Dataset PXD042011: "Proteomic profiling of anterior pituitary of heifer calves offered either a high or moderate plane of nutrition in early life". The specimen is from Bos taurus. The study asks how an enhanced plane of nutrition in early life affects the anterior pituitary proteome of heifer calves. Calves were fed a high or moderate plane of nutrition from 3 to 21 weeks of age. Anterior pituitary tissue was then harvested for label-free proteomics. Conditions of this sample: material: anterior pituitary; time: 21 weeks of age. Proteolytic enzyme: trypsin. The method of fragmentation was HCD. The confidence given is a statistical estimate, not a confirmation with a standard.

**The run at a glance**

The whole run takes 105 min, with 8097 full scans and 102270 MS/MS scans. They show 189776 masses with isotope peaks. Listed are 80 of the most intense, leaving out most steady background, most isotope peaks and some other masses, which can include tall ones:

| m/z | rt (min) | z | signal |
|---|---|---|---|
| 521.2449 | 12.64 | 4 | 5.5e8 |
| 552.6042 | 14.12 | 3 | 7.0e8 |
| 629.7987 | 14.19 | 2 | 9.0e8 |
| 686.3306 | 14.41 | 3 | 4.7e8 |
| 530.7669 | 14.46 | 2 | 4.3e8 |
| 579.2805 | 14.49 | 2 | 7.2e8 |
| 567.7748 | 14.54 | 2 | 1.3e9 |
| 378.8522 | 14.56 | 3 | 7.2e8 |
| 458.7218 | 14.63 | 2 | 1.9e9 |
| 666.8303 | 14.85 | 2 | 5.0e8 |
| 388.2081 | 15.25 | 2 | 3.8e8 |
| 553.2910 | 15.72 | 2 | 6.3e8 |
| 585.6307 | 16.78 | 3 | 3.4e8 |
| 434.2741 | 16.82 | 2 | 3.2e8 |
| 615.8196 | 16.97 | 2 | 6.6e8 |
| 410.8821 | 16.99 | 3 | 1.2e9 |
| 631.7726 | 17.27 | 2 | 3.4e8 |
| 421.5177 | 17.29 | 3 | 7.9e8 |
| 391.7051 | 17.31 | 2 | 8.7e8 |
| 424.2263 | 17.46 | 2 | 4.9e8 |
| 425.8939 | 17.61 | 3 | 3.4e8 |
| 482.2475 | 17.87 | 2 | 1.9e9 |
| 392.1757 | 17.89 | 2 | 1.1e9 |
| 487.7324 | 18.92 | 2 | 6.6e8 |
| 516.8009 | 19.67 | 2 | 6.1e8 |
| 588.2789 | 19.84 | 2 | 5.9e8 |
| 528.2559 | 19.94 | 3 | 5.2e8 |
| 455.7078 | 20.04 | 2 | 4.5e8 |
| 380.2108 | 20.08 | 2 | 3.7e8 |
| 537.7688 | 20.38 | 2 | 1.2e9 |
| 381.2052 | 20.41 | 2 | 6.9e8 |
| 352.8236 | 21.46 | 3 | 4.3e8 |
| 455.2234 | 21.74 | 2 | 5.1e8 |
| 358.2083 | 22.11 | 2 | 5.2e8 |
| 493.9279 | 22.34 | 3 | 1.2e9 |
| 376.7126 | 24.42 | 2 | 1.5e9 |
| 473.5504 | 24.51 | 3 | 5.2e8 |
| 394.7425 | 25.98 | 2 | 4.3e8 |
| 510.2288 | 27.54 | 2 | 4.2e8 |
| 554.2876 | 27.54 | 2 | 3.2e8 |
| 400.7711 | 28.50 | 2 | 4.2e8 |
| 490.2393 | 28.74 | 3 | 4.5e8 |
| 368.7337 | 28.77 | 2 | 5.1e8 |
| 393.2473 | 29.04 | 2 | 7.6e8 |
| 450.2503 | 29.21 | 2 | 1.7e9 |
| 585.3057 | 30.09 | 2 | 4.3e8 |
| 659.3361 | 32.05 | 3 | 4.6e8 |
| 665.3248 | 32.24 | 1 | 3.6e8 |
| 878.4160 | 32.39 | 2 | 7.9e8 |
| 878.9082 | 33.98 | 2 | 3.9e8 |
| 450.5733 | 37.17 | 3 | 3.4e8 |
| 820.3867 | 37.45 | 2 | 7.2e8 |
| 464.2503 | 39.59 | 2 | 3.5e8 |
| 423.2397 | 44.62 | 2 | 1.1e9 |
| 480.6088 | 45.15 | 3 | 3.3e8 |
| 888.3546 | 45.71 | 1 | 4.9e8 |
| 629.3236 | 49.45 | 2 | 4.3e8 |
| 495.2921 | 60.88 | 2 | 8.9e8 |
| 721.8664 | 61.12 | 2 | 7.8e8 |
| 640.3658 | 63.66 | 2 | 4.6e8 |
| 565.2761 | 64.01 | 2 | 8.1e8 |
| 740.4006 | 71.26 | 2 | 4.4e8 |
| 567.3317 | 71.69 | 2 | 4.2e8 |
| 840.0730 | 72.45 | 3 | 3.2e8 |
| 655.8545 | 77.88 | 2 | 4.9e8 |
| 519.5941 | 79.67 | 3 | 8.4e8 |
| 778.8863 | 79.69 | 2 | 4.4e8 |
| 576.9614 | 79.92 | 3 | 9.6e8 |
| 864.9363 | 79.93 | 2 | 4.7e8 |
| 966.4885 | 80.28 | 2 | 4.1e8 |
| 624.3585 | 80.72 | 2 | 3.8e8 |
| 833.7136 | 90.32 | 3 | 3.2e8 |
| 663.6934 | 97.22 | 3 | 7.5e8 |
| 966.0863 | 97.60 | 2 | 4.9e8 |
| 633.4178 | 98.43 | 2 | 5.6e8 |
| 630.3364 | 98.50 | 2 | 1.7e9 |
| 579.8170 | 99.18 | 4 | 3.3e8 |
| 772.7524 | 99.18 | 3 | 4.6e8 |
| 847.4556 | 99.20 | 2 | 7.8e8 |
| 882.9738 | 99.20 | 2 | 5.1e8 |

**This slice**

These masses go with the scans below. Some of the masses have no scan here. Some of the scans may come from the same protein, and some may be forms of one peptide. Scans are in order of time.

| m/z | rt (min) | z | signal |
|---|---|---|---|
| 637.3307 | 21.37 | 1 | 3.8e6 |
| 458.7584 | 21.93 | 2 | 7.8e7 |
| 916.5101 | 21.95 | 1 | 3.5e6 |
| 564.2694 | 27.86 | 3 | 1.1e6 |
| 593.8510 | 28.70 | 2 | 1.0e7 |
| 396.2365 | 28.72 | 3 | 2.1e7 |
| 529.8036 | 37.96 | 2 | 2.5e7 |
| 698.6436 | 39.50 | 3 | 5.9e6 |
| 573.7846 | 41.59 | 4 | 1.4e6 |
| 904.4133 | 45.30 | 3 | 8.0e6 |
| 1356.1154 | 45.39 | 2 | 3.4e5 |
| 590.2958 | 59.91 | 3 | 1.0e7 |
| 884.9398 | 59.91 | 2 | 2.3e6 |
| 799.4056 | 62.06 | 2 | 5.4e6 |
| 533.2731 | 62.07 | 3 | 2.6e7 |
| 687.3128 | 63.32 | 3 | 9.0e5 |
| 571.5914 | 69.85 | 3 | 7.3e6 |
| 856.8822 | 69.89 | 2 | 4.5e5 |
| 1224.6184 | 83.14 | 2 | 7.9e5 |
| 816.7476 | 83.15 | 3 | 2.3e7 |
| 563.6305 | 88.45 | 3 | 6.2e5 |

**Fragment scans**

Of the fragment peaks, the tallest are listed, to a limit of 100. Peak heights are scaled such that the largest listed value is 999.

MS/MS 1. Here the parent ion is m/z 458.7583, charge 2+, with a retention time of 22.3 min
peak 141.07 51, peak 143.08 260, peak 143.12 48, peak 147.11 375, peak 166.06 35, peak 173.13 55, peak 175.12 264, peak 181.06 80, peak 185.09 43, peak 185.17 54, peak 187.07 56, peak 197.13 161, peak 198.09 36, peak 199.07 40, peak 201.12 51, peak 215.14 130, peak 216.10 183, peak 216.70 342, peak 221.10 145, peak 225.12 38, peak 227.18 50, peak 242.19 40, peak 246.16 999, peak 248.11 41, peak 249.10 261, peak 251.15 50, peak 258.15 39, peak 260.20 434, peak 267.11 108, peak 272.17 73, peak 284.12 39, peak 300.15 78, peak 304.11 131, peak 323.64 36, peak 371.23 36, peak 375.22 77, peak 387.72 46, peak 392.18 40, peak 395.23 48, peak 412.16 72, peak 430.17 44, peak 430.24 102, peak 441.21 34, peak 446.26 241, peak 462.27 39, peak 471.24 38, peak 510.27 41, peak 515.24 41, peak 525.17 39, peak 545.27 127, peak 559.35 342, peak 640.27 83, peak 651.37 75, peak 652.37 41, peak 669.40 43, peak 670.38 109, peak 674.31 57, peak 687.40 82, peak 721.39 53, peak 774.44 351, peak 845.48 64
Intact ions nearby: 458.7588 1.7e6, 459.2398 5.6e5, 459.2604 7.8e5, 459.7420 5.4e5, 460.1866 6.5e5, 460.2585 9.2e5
What it could be:
1. AASQLGELK - firm
Fragment assignments: 143.08 (b2); 147.11 (y1); 242.19 (y2-H2O); 260.20 (y2); 300.15 (int LGE); 371.23 (y3-H2O); 446.26 (y4); 510.27 (b6-H2O); 559.35 (y5); 669.40 (y6-H2O); 670.38 (y6-NH3); 687.40 (y6); 774.44 (y7); 845.48 (y8)

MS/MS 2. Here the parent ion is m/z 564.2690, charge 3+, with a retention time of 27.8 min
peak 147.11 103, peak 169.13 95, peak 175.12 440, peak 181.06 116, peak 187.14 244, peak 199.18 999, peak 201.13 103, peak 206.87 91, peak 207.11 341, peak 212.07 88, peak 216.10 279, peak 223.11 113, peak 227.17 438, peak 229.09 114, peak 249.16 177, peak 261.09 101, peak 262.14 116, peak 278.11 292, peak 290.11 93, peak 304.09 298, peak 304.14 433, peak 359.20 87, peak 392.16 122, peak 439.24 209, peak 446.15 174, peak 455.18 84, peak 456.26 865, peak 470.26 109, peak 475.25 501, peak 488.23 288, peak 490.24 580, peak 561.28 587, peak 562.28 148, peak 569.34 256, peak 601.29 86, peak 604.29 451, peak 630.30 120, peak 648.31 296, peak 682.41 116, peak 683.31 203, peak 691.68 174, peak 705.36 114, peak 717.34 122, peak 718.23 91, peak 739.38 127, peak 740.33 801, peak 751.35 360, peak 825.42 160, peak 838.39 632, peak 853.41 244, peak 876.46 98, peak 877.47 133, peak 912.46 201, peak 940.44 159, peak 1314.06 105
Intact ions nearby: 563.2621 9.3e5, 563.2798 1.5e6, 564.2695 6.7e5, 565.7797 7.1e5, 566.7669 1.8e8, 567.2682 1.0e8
What it could be:
1. (cam)-RPQEDGISFEYHR - tentative
Fragment assignments: 175.12 (y1); 439.24 (b3); 475.25 (y3); 604.29 (y4); 683.31 (b5); 740.33 (b6); 751.35 (y5); 825.42 (a7); 838.39 (y6); 853.41 (b7); 940.44 (b8)

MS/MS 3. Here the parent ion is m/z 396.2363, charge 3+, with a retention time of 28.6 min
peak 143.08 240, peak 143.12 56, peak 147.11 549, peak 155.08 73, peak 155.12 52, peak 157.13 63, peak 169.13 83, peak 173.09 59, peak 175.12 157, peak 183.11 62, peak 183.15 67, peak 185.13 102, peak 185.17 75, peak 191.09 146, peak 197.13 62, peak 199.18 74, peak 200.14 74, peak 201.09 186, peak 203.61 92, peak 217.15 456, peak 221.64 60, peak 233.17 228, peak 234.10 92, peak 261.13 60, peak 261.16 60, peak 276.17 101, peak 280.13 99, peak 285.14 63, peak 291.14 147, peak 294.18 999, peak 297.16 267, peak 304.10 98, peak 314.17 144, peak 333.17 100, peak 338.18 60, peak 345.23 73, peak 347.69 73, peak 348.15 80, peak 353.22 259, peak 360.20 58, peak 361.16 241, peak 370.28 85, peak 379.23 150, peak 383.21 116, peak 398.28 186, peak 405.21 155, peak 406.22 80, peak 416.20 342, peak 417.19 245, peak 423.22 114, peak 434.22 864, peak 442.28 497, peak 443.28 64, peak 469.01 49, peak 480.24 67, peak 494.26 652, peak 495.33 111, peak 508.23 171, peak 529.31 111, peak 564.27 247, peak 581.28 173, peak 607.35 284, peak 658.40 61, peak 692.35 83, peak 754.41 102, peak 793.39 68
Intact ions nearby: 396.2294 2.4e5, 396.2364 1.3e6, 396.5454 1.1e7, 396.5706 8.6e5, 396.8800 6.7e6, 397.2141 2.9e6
What it could be:
1. KVAVPYSPAVR - good
Fragment assignments: 175.12 (y1); 221.64 (y4^2); 338.18 (y6-NH3^2); 345.23 (y3); 398.28 (b4); 442.28 (y4); 495.33 (b5); 529.31 (y5); 658.40 (b6)

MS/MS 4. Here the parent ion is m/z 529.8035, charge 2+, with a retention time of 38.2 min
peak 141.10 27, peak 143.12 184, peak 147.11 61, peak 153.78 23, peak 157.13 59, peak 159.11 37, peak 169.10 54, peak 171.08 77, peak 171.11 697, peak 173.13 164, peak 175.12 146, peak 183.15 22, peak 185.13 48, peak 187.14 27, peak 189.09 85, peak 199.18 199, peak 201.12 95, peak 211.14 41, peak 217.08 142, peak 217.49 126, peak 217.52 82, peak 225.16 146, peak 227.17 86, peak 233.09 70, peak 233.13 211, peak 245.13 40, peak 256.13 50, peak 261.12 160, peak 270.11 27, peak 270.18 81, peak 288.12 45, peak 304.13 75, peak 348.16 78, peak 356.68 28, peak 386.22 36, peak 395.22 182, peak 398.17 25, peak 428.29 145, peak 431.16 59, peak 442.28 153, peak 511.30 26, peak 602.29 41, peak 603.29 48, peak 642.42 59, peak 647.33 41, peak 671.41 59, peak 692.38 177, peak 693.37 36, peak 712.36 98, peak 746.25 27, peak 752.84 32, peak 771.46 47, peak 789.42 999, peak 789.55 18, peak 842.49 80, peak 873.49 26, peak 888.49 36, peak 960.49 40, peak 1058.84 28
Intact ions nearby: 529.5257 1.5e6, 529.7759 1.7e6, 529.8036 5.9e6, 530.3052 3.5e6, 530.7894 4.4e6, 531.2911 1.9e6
Relative to scan 3, this peptide measures about 128.09 Da lighter. Recurring here: scan 3's y1 and y4. Shifted by that mass: that scan's b4 to 270.18 (b3 here).
What it could be:
1. VAVPYSPAVR - firm
Fragment assignments: 141.10 (int PA-CO); 143.12 (a2); 169.10 (int PA); 171.11 (b2); 175.12 (y1); 233.13 (int PY-CO); 256.13 (int SPA); 261.12 (int PY); 270.18 (b3); 348.16 (int PYS); 395.22 (y7^2); 442.28 (y4); 511.30 (y5-H2O); 692.38 (y6); 789.42 (y7); 888.49 (y8)

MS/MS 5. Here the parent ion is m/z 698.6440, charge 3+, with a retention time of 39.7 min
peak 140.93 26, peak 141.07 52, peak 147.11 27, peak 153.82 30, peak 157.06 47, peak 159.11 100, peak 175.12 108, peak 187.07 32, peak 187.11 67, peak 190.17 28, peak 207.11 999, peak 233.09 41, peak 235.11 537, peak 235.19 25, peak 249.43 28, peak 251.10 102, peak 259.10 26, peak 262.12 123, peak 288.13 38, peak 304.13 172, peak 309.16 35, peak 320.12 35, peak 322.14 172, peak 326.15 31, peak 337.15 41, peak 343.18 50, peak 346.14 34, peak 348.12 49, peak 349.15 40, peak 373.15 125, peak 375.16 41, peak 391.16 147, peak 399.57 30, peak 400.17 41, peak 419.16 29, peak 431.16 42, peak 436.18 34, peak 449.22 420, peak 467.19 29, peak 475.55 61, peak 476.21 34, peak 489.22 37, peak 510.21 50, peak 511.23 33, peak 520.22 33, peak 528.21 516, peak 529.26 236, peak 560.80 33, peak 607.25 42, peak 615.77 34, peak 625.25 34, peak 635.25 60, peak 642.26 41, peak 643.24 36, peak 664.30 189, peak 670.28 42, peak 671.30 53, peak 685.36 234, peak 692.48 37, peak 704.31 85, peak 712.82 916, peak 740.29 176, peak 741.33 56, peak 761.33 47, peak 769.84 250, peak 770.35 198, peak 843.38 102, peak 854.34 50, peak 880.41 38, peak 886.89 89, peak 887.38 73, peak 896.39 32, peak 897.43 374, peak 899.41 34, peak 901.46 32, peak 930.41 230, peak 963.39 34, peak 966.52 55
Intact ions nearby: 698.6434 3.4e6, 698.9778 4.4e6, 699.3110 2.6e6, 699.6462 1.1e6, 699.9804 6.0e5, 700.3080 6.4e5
What it could be:
1. AYSSFNPPMSDPDRPPC(cam)R - firm
Fragment assignments: 175.12 (y1); 207.11 (a2); 233.09 (int YS-H2O); 235.11 (b2); 251.10 (int YS); 262.12 (int FN); 304.13 (b3-H2O); 309.16 (int NPP); 322.14 (b3); 326.15 (int PPM); 343.18 (y5^2); 349.15 (int SFN); 391.16 (b4-H2O); 431.16 (int PMSD); 436.18 (int SSFN); 449.22 (y7^2); 528.21 (int PPMSD); 529.26 (y4); 607.25 (y10-NH3^2); 615.77 (y10^2); 643.24 (int PMSDPD); 664.30 (y11^2); 670.28 (b6); 685.36 (y5); 704.31 (y12-NH3^2); 712.82 (y12^2); 761.33 (y13-NH3^2); 769.84 (y13^2); 843.38 (y14^2); 880.41 (y7-NH3); 886.89 (y15^2); 897.43 (y7); 930.41 (y16^2)

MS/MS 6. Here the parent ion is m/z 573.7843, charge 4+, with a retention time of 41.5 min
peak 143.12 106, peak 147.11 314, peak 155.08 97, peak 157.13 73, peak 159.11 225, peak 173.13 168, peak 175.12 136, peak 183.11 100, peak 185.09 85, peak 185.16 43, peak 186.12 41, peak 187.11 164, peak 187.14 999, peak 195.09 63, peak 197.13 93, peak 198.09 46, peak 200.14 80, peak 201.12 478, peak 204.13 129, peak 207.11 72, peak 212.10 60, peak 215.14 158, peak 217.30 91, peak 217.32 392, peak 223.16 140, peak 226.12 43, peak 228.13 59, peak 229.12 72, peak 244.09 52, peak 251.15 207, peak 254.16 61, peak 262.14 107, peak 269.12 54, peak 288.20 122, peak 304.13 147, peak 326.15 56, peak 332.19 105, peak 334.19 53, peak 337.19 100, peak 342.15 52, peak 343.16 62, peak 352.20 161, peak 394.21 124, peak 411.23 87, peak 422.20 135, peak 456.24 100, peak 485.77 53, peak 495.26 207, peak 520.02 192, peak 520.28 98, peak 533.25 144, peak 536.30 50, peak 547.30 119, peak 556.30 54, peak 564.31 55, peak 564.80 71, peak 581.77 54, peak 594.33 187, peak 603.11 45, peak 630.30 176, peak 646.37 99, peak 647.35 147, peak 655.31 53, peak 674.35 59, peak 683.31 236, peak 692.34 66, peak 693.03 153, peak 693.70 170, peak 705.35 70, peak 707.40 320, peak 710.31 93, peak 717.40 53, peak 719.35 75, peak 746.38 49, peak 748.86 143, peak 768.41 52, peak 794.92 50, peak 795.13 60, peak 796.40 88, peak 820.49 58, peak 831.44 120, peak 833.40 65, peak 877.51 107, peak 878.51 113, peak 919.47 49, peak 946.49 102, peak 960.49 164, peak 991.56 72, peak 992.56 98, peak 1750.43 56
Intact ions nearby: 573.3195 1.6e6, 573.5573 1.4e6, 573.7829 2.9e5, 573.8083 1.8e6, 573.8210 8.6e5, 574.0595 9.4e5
What it could be:
1. RPQEDGISFEYHRYPELR - good
Fragment assignments: 175.12 (y1); 254.16 (b2); 288.20 (y2); 485.77 (y7^2); 655.31 (a6); 683.31 (b6); 705.35 (y10^2); 748.86 (y11^2); 796.40 (b7)
Another precursor seems to contribute: GPNGLLVYQGK/2 at m/z 573.32, with 147.11 (y1); 155.08 (b2); 204.13 (y2); 269.12 (b3); 326.15 (b4); 332.19 (y3); 495.26 (y4); 594.33 (y5); 707.40 (y6); 820.49 (y7); 877.51 (y8); 991.56 (y9)

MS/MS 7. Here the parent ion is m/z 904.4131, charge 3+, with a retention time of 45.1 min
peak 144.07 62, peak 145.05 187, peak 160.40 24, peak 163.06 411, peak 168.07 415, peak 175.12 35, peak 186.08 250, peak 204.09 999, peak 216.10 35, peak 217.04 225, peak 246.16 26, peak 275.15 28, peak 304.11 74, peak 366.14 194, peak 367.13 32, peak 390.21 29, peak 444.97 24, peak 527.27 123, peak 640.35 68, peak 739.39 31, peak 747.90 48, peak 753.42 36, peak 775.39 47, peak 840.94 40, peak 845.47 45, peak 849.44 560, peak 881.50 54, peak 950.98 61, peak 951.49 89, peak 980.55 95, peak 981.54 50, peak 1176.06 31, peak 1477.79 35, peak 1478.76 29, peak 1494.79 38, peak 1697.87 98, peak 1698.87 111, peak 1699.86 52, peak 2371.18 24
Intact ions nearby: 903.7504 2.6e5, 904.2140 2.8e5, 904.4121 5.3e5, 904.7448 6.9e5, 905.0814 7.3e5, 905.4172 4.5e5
What it could be:
1. GN(HexNAc2Hex5)ETIVQLIHNTR - good
Fragment assignments: 144.07 (HexNAc fragment oxonium); 168.07 (HexNAc-2H2O oxonium); 175.12 (y1); 186.08 (HexNAc-H2O oxonium); 204.09 (HexNAc oxonium); 216.10 (int NT); 366.14 (HexHexNAc oxonium); 390.21 (y3); 527.27 (y4); 640.35 (y5); 747.90 (Y0^2); 753.42 (y6); 849.44 (Y1^2); 881.50 (y7); 950.98 (Y2^2); 951.49 (Y2^2 M+1); 980.55 (y8); 1494.79 (Y0); 1697.87 (Y1); 1698.87 (Y1 M+1)

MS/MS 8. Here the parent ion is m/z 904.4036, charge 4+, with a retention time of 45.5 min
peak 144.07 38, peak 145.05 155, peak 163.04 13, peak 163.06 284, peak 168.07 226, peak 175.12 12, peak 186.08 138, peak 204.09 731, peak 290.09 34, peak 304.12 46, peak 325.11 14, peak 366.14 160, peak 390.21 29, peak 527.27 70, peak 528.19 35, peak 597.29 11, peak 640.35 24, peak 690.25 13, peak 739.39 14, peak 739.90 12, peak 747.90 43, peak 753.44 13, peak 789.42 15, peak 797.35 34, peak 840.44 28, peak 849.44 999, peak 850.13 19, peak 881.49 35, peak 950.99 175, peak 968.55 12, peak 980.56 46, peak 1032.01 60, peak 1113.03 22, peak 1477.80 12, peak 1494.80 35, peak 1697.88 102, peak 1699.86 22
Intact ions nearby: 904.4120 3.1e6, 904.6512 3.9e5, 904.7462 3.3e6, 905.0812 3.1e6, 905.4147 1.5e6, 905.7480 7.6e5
What it could be:
1. GNETIVQLIHNTR, glycosylated (about 2118 Da of glycan, composition uncertain), taking the precursor as the M+2 isotope peak - good
Fragment assignments: 144.07 (HexNAc fragment oxonium); 168.07 (HexNAc-2H2O oxonium); 175.12 (y1); 186.08 (HexNAc-H2O oxonium); 204.09 (HexNAc oxonium); 366.14 (HexHexNAc oxonium); 390.21 (y3); 527.27 (y4); 528.19 (Hex2HexNAc oxonium); 597.29 (b6-NH3); 640.35 (y5); 747.90 (Y0^2); 753.44 (y6); 849.44 (Y1^2); 881.49 (y7); 950.99 (Y2^2); 980.56 (y8); 1032.01 (Y3^2); 1113.03 (Y4^2); 1494.80 (Y0); 1697.88 (Y1)

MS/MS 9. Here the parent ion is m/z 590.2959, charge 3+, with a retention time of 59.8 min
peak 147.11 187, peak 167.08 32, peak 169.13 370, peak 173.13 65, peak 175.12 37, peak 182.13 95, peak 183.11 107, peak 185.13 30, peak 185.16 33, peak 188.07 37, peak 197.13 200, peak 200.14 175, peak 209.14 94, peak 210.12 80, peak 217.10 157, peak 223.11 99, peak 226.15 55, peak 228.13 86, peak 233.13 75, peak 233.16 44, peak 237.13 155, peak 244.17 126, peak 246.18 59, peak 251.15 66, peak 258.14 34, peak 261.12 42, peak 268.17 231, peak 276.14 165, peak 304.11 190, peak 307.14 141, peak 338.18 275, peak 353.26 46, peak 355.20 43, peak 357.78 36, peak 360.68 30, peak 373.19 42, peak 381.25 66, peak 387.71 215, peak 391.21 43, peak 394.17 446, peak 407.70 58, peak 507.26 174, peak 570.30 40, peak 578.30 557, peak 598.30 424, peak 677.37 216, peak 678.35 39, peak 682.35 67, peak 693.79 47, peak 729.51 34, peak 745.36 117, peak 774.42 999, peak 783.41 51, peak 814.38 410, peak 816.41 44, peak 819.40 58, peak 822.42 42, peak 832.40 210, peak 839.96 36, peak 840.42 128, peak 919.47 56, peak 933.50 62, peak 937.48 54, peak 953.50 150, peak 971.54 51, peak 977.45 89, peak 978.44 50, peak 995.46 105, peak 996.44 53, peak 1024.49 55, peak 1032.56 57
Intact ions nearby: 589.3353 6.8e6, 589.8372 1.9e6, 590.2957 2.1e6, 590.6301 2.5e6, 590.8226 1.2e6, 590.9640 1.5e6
What it could be:
1. HVTPYFSYPVAISC(cam)K - firm
Fragment assignments: 147.11 (y1); 169.13 (int PV-CO); 185.13 (int AI); 197.13 (int PV); 209.14 (a2); 233.13 (int PY-CO); 237.13 (b2); 261.12 (int PY); 268.17 (int PVA); 307.14 (y2); 338.18 (b3); 373.19 (b6^2); 381.25 (int PVAI); 387.71 (y7^2); 394.17 (y3); 407.70 (b7-H2O^2); 507.26 (y4); 578.30 (y5); 598.30 (b5); 677.37 (y6); 745.36 (b6); 774.42 (y7); 814.38 (b7-H2O); 816.41 (y14^2); 832.40 (b7); 919.47 (y8-H2O); 937.48 (y8); 977.45 (b8-H2O); 995.46 (b8)

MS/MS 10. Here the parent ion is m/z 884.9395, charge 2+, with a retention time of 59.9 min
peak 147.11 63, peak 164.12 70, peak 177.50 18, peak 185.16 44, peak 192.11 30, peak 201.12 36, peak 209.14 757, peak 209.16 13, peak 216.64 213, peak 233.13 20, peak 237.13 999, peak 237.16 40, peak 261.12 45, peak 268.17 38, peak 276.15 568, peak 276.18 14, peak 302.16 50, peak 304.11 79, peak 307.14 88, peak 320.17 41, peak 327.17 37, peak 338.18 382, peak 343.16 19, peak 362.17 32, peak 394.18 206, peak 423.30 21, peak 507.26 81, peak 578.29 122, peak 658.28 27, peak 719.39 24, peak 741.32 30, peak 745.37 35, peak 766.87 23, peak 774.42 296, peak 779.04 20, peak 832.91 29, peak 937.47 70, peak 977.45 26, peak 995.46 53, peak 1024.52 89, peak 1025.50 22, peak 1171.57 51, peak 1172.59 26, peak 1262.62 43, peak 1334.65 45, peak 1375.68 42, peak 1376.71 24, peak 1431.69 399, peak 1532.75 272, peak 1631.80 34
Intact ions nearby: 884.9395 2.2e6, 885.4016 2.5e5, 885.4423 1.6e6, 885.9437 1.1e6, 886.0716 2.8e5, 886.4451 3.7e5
Same neutral mass as scan 9, at another charge and at about the same time. Shared peaks include that scan's b8, y1, y2, y3, y4, y5, y7 and y8.
What it could be:
1. HVTPYFSYPVAISC(cam)K - firm
Fragment assignments: 147.11 (y1); 201.12 (int VT); 209.14 (a2); 233.13 (int PY-CO); 237.13 (b2); 261.12 (int PY); 268.17 (int PVA); 307.14 (y2); 320.17 (b3-H2O); 338.18 (b3); 362.17 (int TPY); 394.18 (y3); 507.26 (y4); 578.29 (y5); 658.28 (int PYFSY); 745.37 (b6); 766.87 (y13^2); 774.42 (y7); 937.47 (y8); 977.45 (b8-H2O); 995.46 (b8); 1024.52 (y9); 1171.57 (y10); 1262.62 (b11); 1334.65 (y11); 1431.69 (y12); 1532.75 (y13); 1631.80 (y14)

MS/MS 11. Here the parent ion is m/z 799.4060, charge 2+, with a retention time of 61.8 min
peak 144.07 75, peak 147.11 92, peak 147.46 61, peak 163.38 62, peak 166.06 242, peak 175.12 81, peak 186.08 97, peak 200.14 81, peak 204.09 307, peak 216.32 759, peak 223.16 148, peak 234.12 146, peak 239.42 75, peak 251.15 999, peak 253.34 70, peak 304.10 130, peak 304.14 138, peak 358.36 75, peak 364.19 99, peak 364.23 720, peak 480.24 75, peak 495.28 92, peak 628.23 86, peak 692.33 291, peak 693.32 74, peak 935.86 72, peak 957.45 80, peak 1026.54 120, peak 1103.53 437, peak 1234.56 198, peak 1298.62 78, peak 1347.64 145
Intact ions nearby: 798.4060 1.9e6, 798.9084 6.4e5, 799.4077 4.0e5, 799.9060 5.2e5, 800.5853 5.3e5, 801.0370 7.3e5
What it could be:
1. IHIMPSLNPDGFEK - good
Fragment assignments: 147.11 (y1); 223.16 (a2); 251.15 (b2); 364.23 (b3); 480.24 (y4); 495.28 (b4); 692.33 (y6); 1103.53 (y10); 1234.56 (y11); 1347.64 (y12)

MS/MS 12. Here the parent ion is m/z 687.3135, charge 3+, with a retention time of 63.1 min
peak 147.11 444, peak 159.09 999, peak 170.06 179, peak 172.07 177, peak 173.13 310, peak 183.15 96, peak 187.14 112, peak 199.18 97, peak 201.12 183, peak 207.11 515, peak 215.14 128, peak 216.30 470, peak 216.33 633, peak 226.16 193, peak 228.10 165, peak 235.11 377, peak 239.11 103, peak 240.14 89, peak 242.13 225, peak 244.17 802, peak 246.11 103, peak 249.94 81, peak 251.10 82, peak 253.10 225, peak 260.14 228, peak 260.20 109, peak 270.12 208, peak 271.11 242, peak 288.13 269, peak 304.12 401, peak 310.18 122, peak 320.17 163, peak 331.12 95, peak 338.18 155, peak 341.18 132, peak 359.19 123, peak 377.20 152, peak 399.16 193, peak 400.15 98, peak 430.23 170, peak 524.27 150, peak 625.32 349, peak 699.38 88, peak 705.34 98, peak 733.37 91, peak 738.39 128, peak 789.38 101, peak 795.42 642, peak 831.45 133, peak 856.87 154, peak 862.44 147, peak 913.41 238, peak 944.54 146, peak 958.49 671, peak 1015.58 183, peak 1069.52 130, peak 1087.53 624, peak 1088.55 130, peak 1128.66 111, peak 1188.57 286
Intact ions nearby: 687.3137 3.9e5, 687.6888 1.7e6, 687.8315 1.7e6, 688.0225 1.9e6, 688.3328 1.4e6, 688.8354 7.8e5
What it could be:
1. YALSQDVC(cam)TYRDFMYK - good
Fragment assignments: 147.11 (y1); 207.11 (a2); 235.11 (b2); 310.18 (y2); 856.87 (y13^2); 913.41 (y14^2)
Another precursor seems to contribute: WTEYGLTFTEK/2 at m/z 687.83, with 288.13 (b2); 377.20 (y3); 524.27 (y4); 625.32 (y5); 795.42 (y7); 1087.53 (y9)

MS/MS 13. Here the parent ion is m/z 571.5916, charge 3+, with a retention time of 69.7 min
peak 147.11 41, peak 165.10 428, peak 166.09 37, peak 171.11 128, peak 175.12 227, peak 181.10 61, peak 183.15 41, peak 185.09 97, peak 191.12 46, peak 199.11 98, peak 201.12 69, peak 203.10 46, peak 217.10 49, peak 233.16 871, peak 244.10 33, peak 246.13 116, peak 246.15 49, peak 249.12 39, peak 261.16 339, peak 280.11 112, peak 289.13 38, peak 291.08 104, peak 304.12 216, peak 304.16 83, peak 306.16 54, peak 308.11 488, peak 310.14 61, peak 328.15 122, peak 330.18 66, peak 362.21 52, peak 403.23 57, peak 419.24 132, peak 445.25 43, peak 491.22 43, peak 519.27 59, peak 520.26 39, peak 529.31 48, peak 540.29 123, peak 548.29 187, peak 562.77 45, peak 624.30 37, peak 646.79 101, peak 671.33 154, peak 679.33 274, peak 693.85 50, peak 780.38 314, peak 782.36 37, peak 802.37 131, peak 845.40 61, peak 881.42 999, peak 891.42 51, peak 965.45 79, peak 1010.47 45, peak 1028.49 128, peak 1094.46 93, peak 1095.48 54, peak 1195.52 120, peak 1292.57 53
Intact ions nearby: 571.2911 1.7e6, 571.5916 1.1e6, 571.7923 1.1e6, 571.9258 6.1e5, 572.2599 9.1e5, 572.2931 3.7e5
What it could be:
1. FC(cam)IPTEYMMHVER - firm
Fragment assignments: 175.12 (y1); 280.11 (a2); 304.16 (y2); 308.11 (b2); 310.14 (int PTE-H2O); 328.15 (int PTE); 403.23 (y3); 491.22 (int PTEY); 540.29 (y4); 646.79 (y10^2); 671.33 (y5); 802.37 (y6); 965.45 (y7); 1094.46 (y8); 1195.52 (y9); 1292.57 (y10)

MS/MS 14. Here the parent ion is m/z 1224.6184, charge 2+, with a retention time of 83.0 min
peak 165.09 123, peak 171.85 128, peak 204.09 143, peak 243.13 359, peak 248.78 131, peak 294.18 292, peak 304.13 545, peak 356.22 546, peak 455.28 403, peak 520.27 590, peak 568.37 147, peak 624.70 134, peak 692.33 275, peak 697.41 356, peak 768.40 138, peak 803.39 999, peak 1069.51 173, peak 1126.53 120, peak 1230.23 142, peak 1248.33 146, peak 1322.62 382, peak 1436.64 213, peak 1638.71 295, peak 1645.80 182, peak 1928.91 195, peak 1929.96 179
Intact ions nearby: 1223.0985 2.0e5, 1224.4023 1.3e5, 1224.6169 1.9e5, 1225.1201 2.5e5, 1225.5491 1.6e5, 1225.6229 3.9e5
What it could be:
1. ELLVLELSDNPGVHEPGEPEFK - firm
Fragment assignments: 243.13 (b2); 294.18 (y2); 356.22 (b3); 455.28 (b4); 520.27 (y4); 568.37 (b5); 697.41 (b6); 803.39 (y7); 1069.51 (y9); 1322.62 (y12); 1638.71 (y15)

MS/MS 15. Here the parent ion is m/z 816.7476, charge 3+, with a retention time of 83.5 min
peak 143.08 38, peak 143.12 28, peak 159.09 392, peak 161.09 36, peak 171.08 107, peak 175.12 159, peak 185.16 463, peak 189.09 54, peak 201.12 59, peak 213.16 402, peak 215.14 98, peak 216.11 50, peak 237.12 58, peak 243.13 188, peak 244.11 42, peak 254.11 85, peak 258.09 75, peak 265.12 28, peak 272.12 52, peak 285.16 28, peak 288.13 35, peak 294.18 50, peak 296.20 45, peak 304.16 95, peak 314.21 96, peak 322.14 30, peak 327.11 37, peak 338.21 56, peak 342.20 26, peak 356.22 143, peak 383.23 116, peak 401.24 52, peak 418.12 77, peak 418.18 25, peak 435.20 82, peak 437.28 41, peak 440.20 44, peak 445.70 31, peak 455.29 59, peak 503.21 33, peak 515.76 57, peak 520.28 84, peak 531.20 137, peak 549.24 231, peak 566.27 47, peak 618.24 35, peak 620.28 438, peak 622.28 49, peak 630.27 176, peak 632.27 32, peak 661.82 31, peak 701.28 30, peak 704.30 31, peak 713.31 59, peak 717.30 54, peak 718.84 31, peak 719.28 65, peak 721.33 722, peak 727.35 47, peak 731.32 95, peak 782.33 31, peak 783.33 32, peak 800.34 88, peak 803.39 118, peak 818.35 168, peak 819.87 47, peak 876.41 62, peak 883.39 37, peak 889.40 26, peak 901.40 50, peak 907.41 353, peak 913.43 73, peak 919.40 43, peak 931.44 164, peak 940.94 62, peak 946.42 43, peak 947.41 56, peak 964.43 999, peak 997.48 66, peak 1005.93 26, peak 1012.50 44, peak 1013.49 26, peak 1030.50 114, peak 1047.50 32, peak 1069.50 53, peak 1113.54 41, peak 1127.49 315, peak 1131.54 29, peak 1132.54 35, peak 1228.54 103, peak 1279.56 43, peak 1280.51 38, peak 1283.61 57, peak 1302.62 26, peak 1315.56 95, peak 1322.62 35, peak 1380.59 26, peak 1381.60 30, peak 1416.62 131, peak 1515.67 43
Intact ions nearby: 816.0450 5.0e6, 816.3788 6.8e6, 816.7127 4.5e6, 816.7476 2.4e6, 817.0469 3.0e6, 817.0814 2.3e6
The same neutral mass as scan 14, in a different charge state and at about the same time. Shared peaks include scan 14's b2, b3, b4, y2, y4, y7, y9 and y12.
What it could be:
1. ELLVLELSDNPGVHEPGEPEFK - good
Fragment assignments: 215.14 (a2); 243.13 (b2); 294.18 (y2); 338.21 (b3-H2O); 356.22 (b3); 437.28 (b4-H2O); 455.29 (b4); 520.28 (y4); 661.82 (y12^2); 718.84 (y13^2); 803.39 (y7); 819.87 (y15^2); 876.41 (y16^2); 940.94 (y17^2); 997.48 (y18^2); 1069.50 (y9); 1322.62 (y12)
Another precursor seems to contribute: LVTSPC(cam)C(cam)IVTSTYGWTANMER/3 at m/z 816.04, with 175.12 (y1); 213.16 (b2); 304.16 (y2); 314.21 (b3); 401.24 (b4); 435.20 (y3); 549.24 (y4); 620.28 (y5); 721.33 (y6); 818.35 (b7); 907.41 (y7); 931.44 (b8); 964.43 (y8); 1030.50 (b9); 1127.49 (y9); 1131.54 (b10); 1228.54 (y10); 1315.56 (y11); 1416.62 (y12)

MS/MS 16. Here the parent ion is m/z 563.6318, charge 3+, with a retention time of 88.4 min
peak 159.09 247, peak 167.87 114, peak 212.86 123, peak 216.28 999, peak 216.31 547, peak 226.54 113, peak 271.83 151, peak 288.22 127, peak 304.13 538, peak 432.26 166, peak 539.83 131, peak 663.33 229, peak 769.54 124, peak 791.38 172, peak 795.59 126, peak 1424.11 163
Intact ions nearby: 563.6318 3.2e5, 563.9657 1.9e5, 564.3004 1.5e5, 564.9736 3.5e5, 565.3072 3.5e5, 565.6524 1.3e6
What it could be:
1. EALVSVWLQC(cam)AAVSR - tentative
Fragment assignments: 159.09 (imm(W)); 432.26 (y4); 663.33 (y6); 791.38 (y7)

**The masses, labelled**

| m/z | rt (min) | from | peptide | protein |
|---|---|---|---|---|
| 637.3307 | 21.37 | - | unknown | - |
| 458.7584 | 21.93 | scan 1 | AASQLGELK | CPE |
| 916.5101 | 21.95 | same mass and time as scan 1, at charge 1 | AASQLGELK | CPE |
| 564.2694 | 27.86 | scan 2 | (cam)-RPQEDGISFEYHR (uncertain) | CPE, if the peptide is right |
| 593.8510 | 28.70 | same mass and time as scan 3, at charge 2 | KVAVPYSPAVR | CPE |
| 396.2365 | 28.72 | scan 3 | KVAVPYSPAVR | CPE |
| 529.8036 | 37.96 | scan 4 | VAVPYSPAVR | CPE |
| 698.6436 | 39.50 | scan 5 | AYSSFNPPMSDPDRPPC(cam)R | CPE |
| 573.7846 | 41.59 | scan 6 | RPQEDGISFEYHRYPELR | CPE |
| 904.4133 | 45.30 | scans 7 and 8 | GN(HexNAc2Hex5)ETIVQLIHNTR | CPE |
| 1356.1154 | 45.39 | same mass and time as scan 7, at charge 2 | GN(HexNAc2Hex5)ETIVQLIHNTR | CPE |
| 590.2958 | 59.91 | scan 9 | HVTPYFSYPVAISC(cam)K | TSHB |
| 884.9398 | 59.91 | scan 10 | HVTPYFSYPVAISC(cam)K | TSHB |
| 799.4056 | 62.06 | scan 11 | IHIMPSLNPDGFEK | CPE |
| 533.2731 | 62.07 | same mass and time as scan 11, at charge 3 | IHIMPSLNPDGFEK | CPE |
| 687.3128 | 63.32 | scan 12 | YALSQDVC(cam)TYRDFMYK | TSHB |
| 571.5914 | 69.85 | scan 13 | FC(cam)IPTEYMMHVER | TSHB |
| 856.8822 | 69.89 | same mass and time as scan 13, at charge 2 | FC(cam)IPTEYMMHVER | TSHB |
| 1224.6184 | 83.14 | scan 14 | ELLVLELSDNPGVHEPGEPEFK | CPE |
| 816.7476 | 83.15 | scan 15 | ELLVLELSDNPGVHEPGEPEFK | CPE |
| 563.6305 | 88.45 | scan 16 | EALVSVWLQC(cam)AAVSR (uncertain) | CPE, if the peptide is right |

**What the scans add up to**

- Scans 1, 3, 4, 5, 6, 7, 8, 11, 14 and 15: 8 peptides of Carboxypeptidase E (CPE, P04836). These scans cover residues 42-59, 86-107, 137-172, 283-300 and 433-443 of its 475 residues. Scans 2 and 16 may belong here too.
- Scans 9, 10, 12 and 13: 3 peptides of Thyrotropin subunit beta (TSHB, P01223). These scans cover residues 21-33, 65-80 and 90-104 of its 138 residues.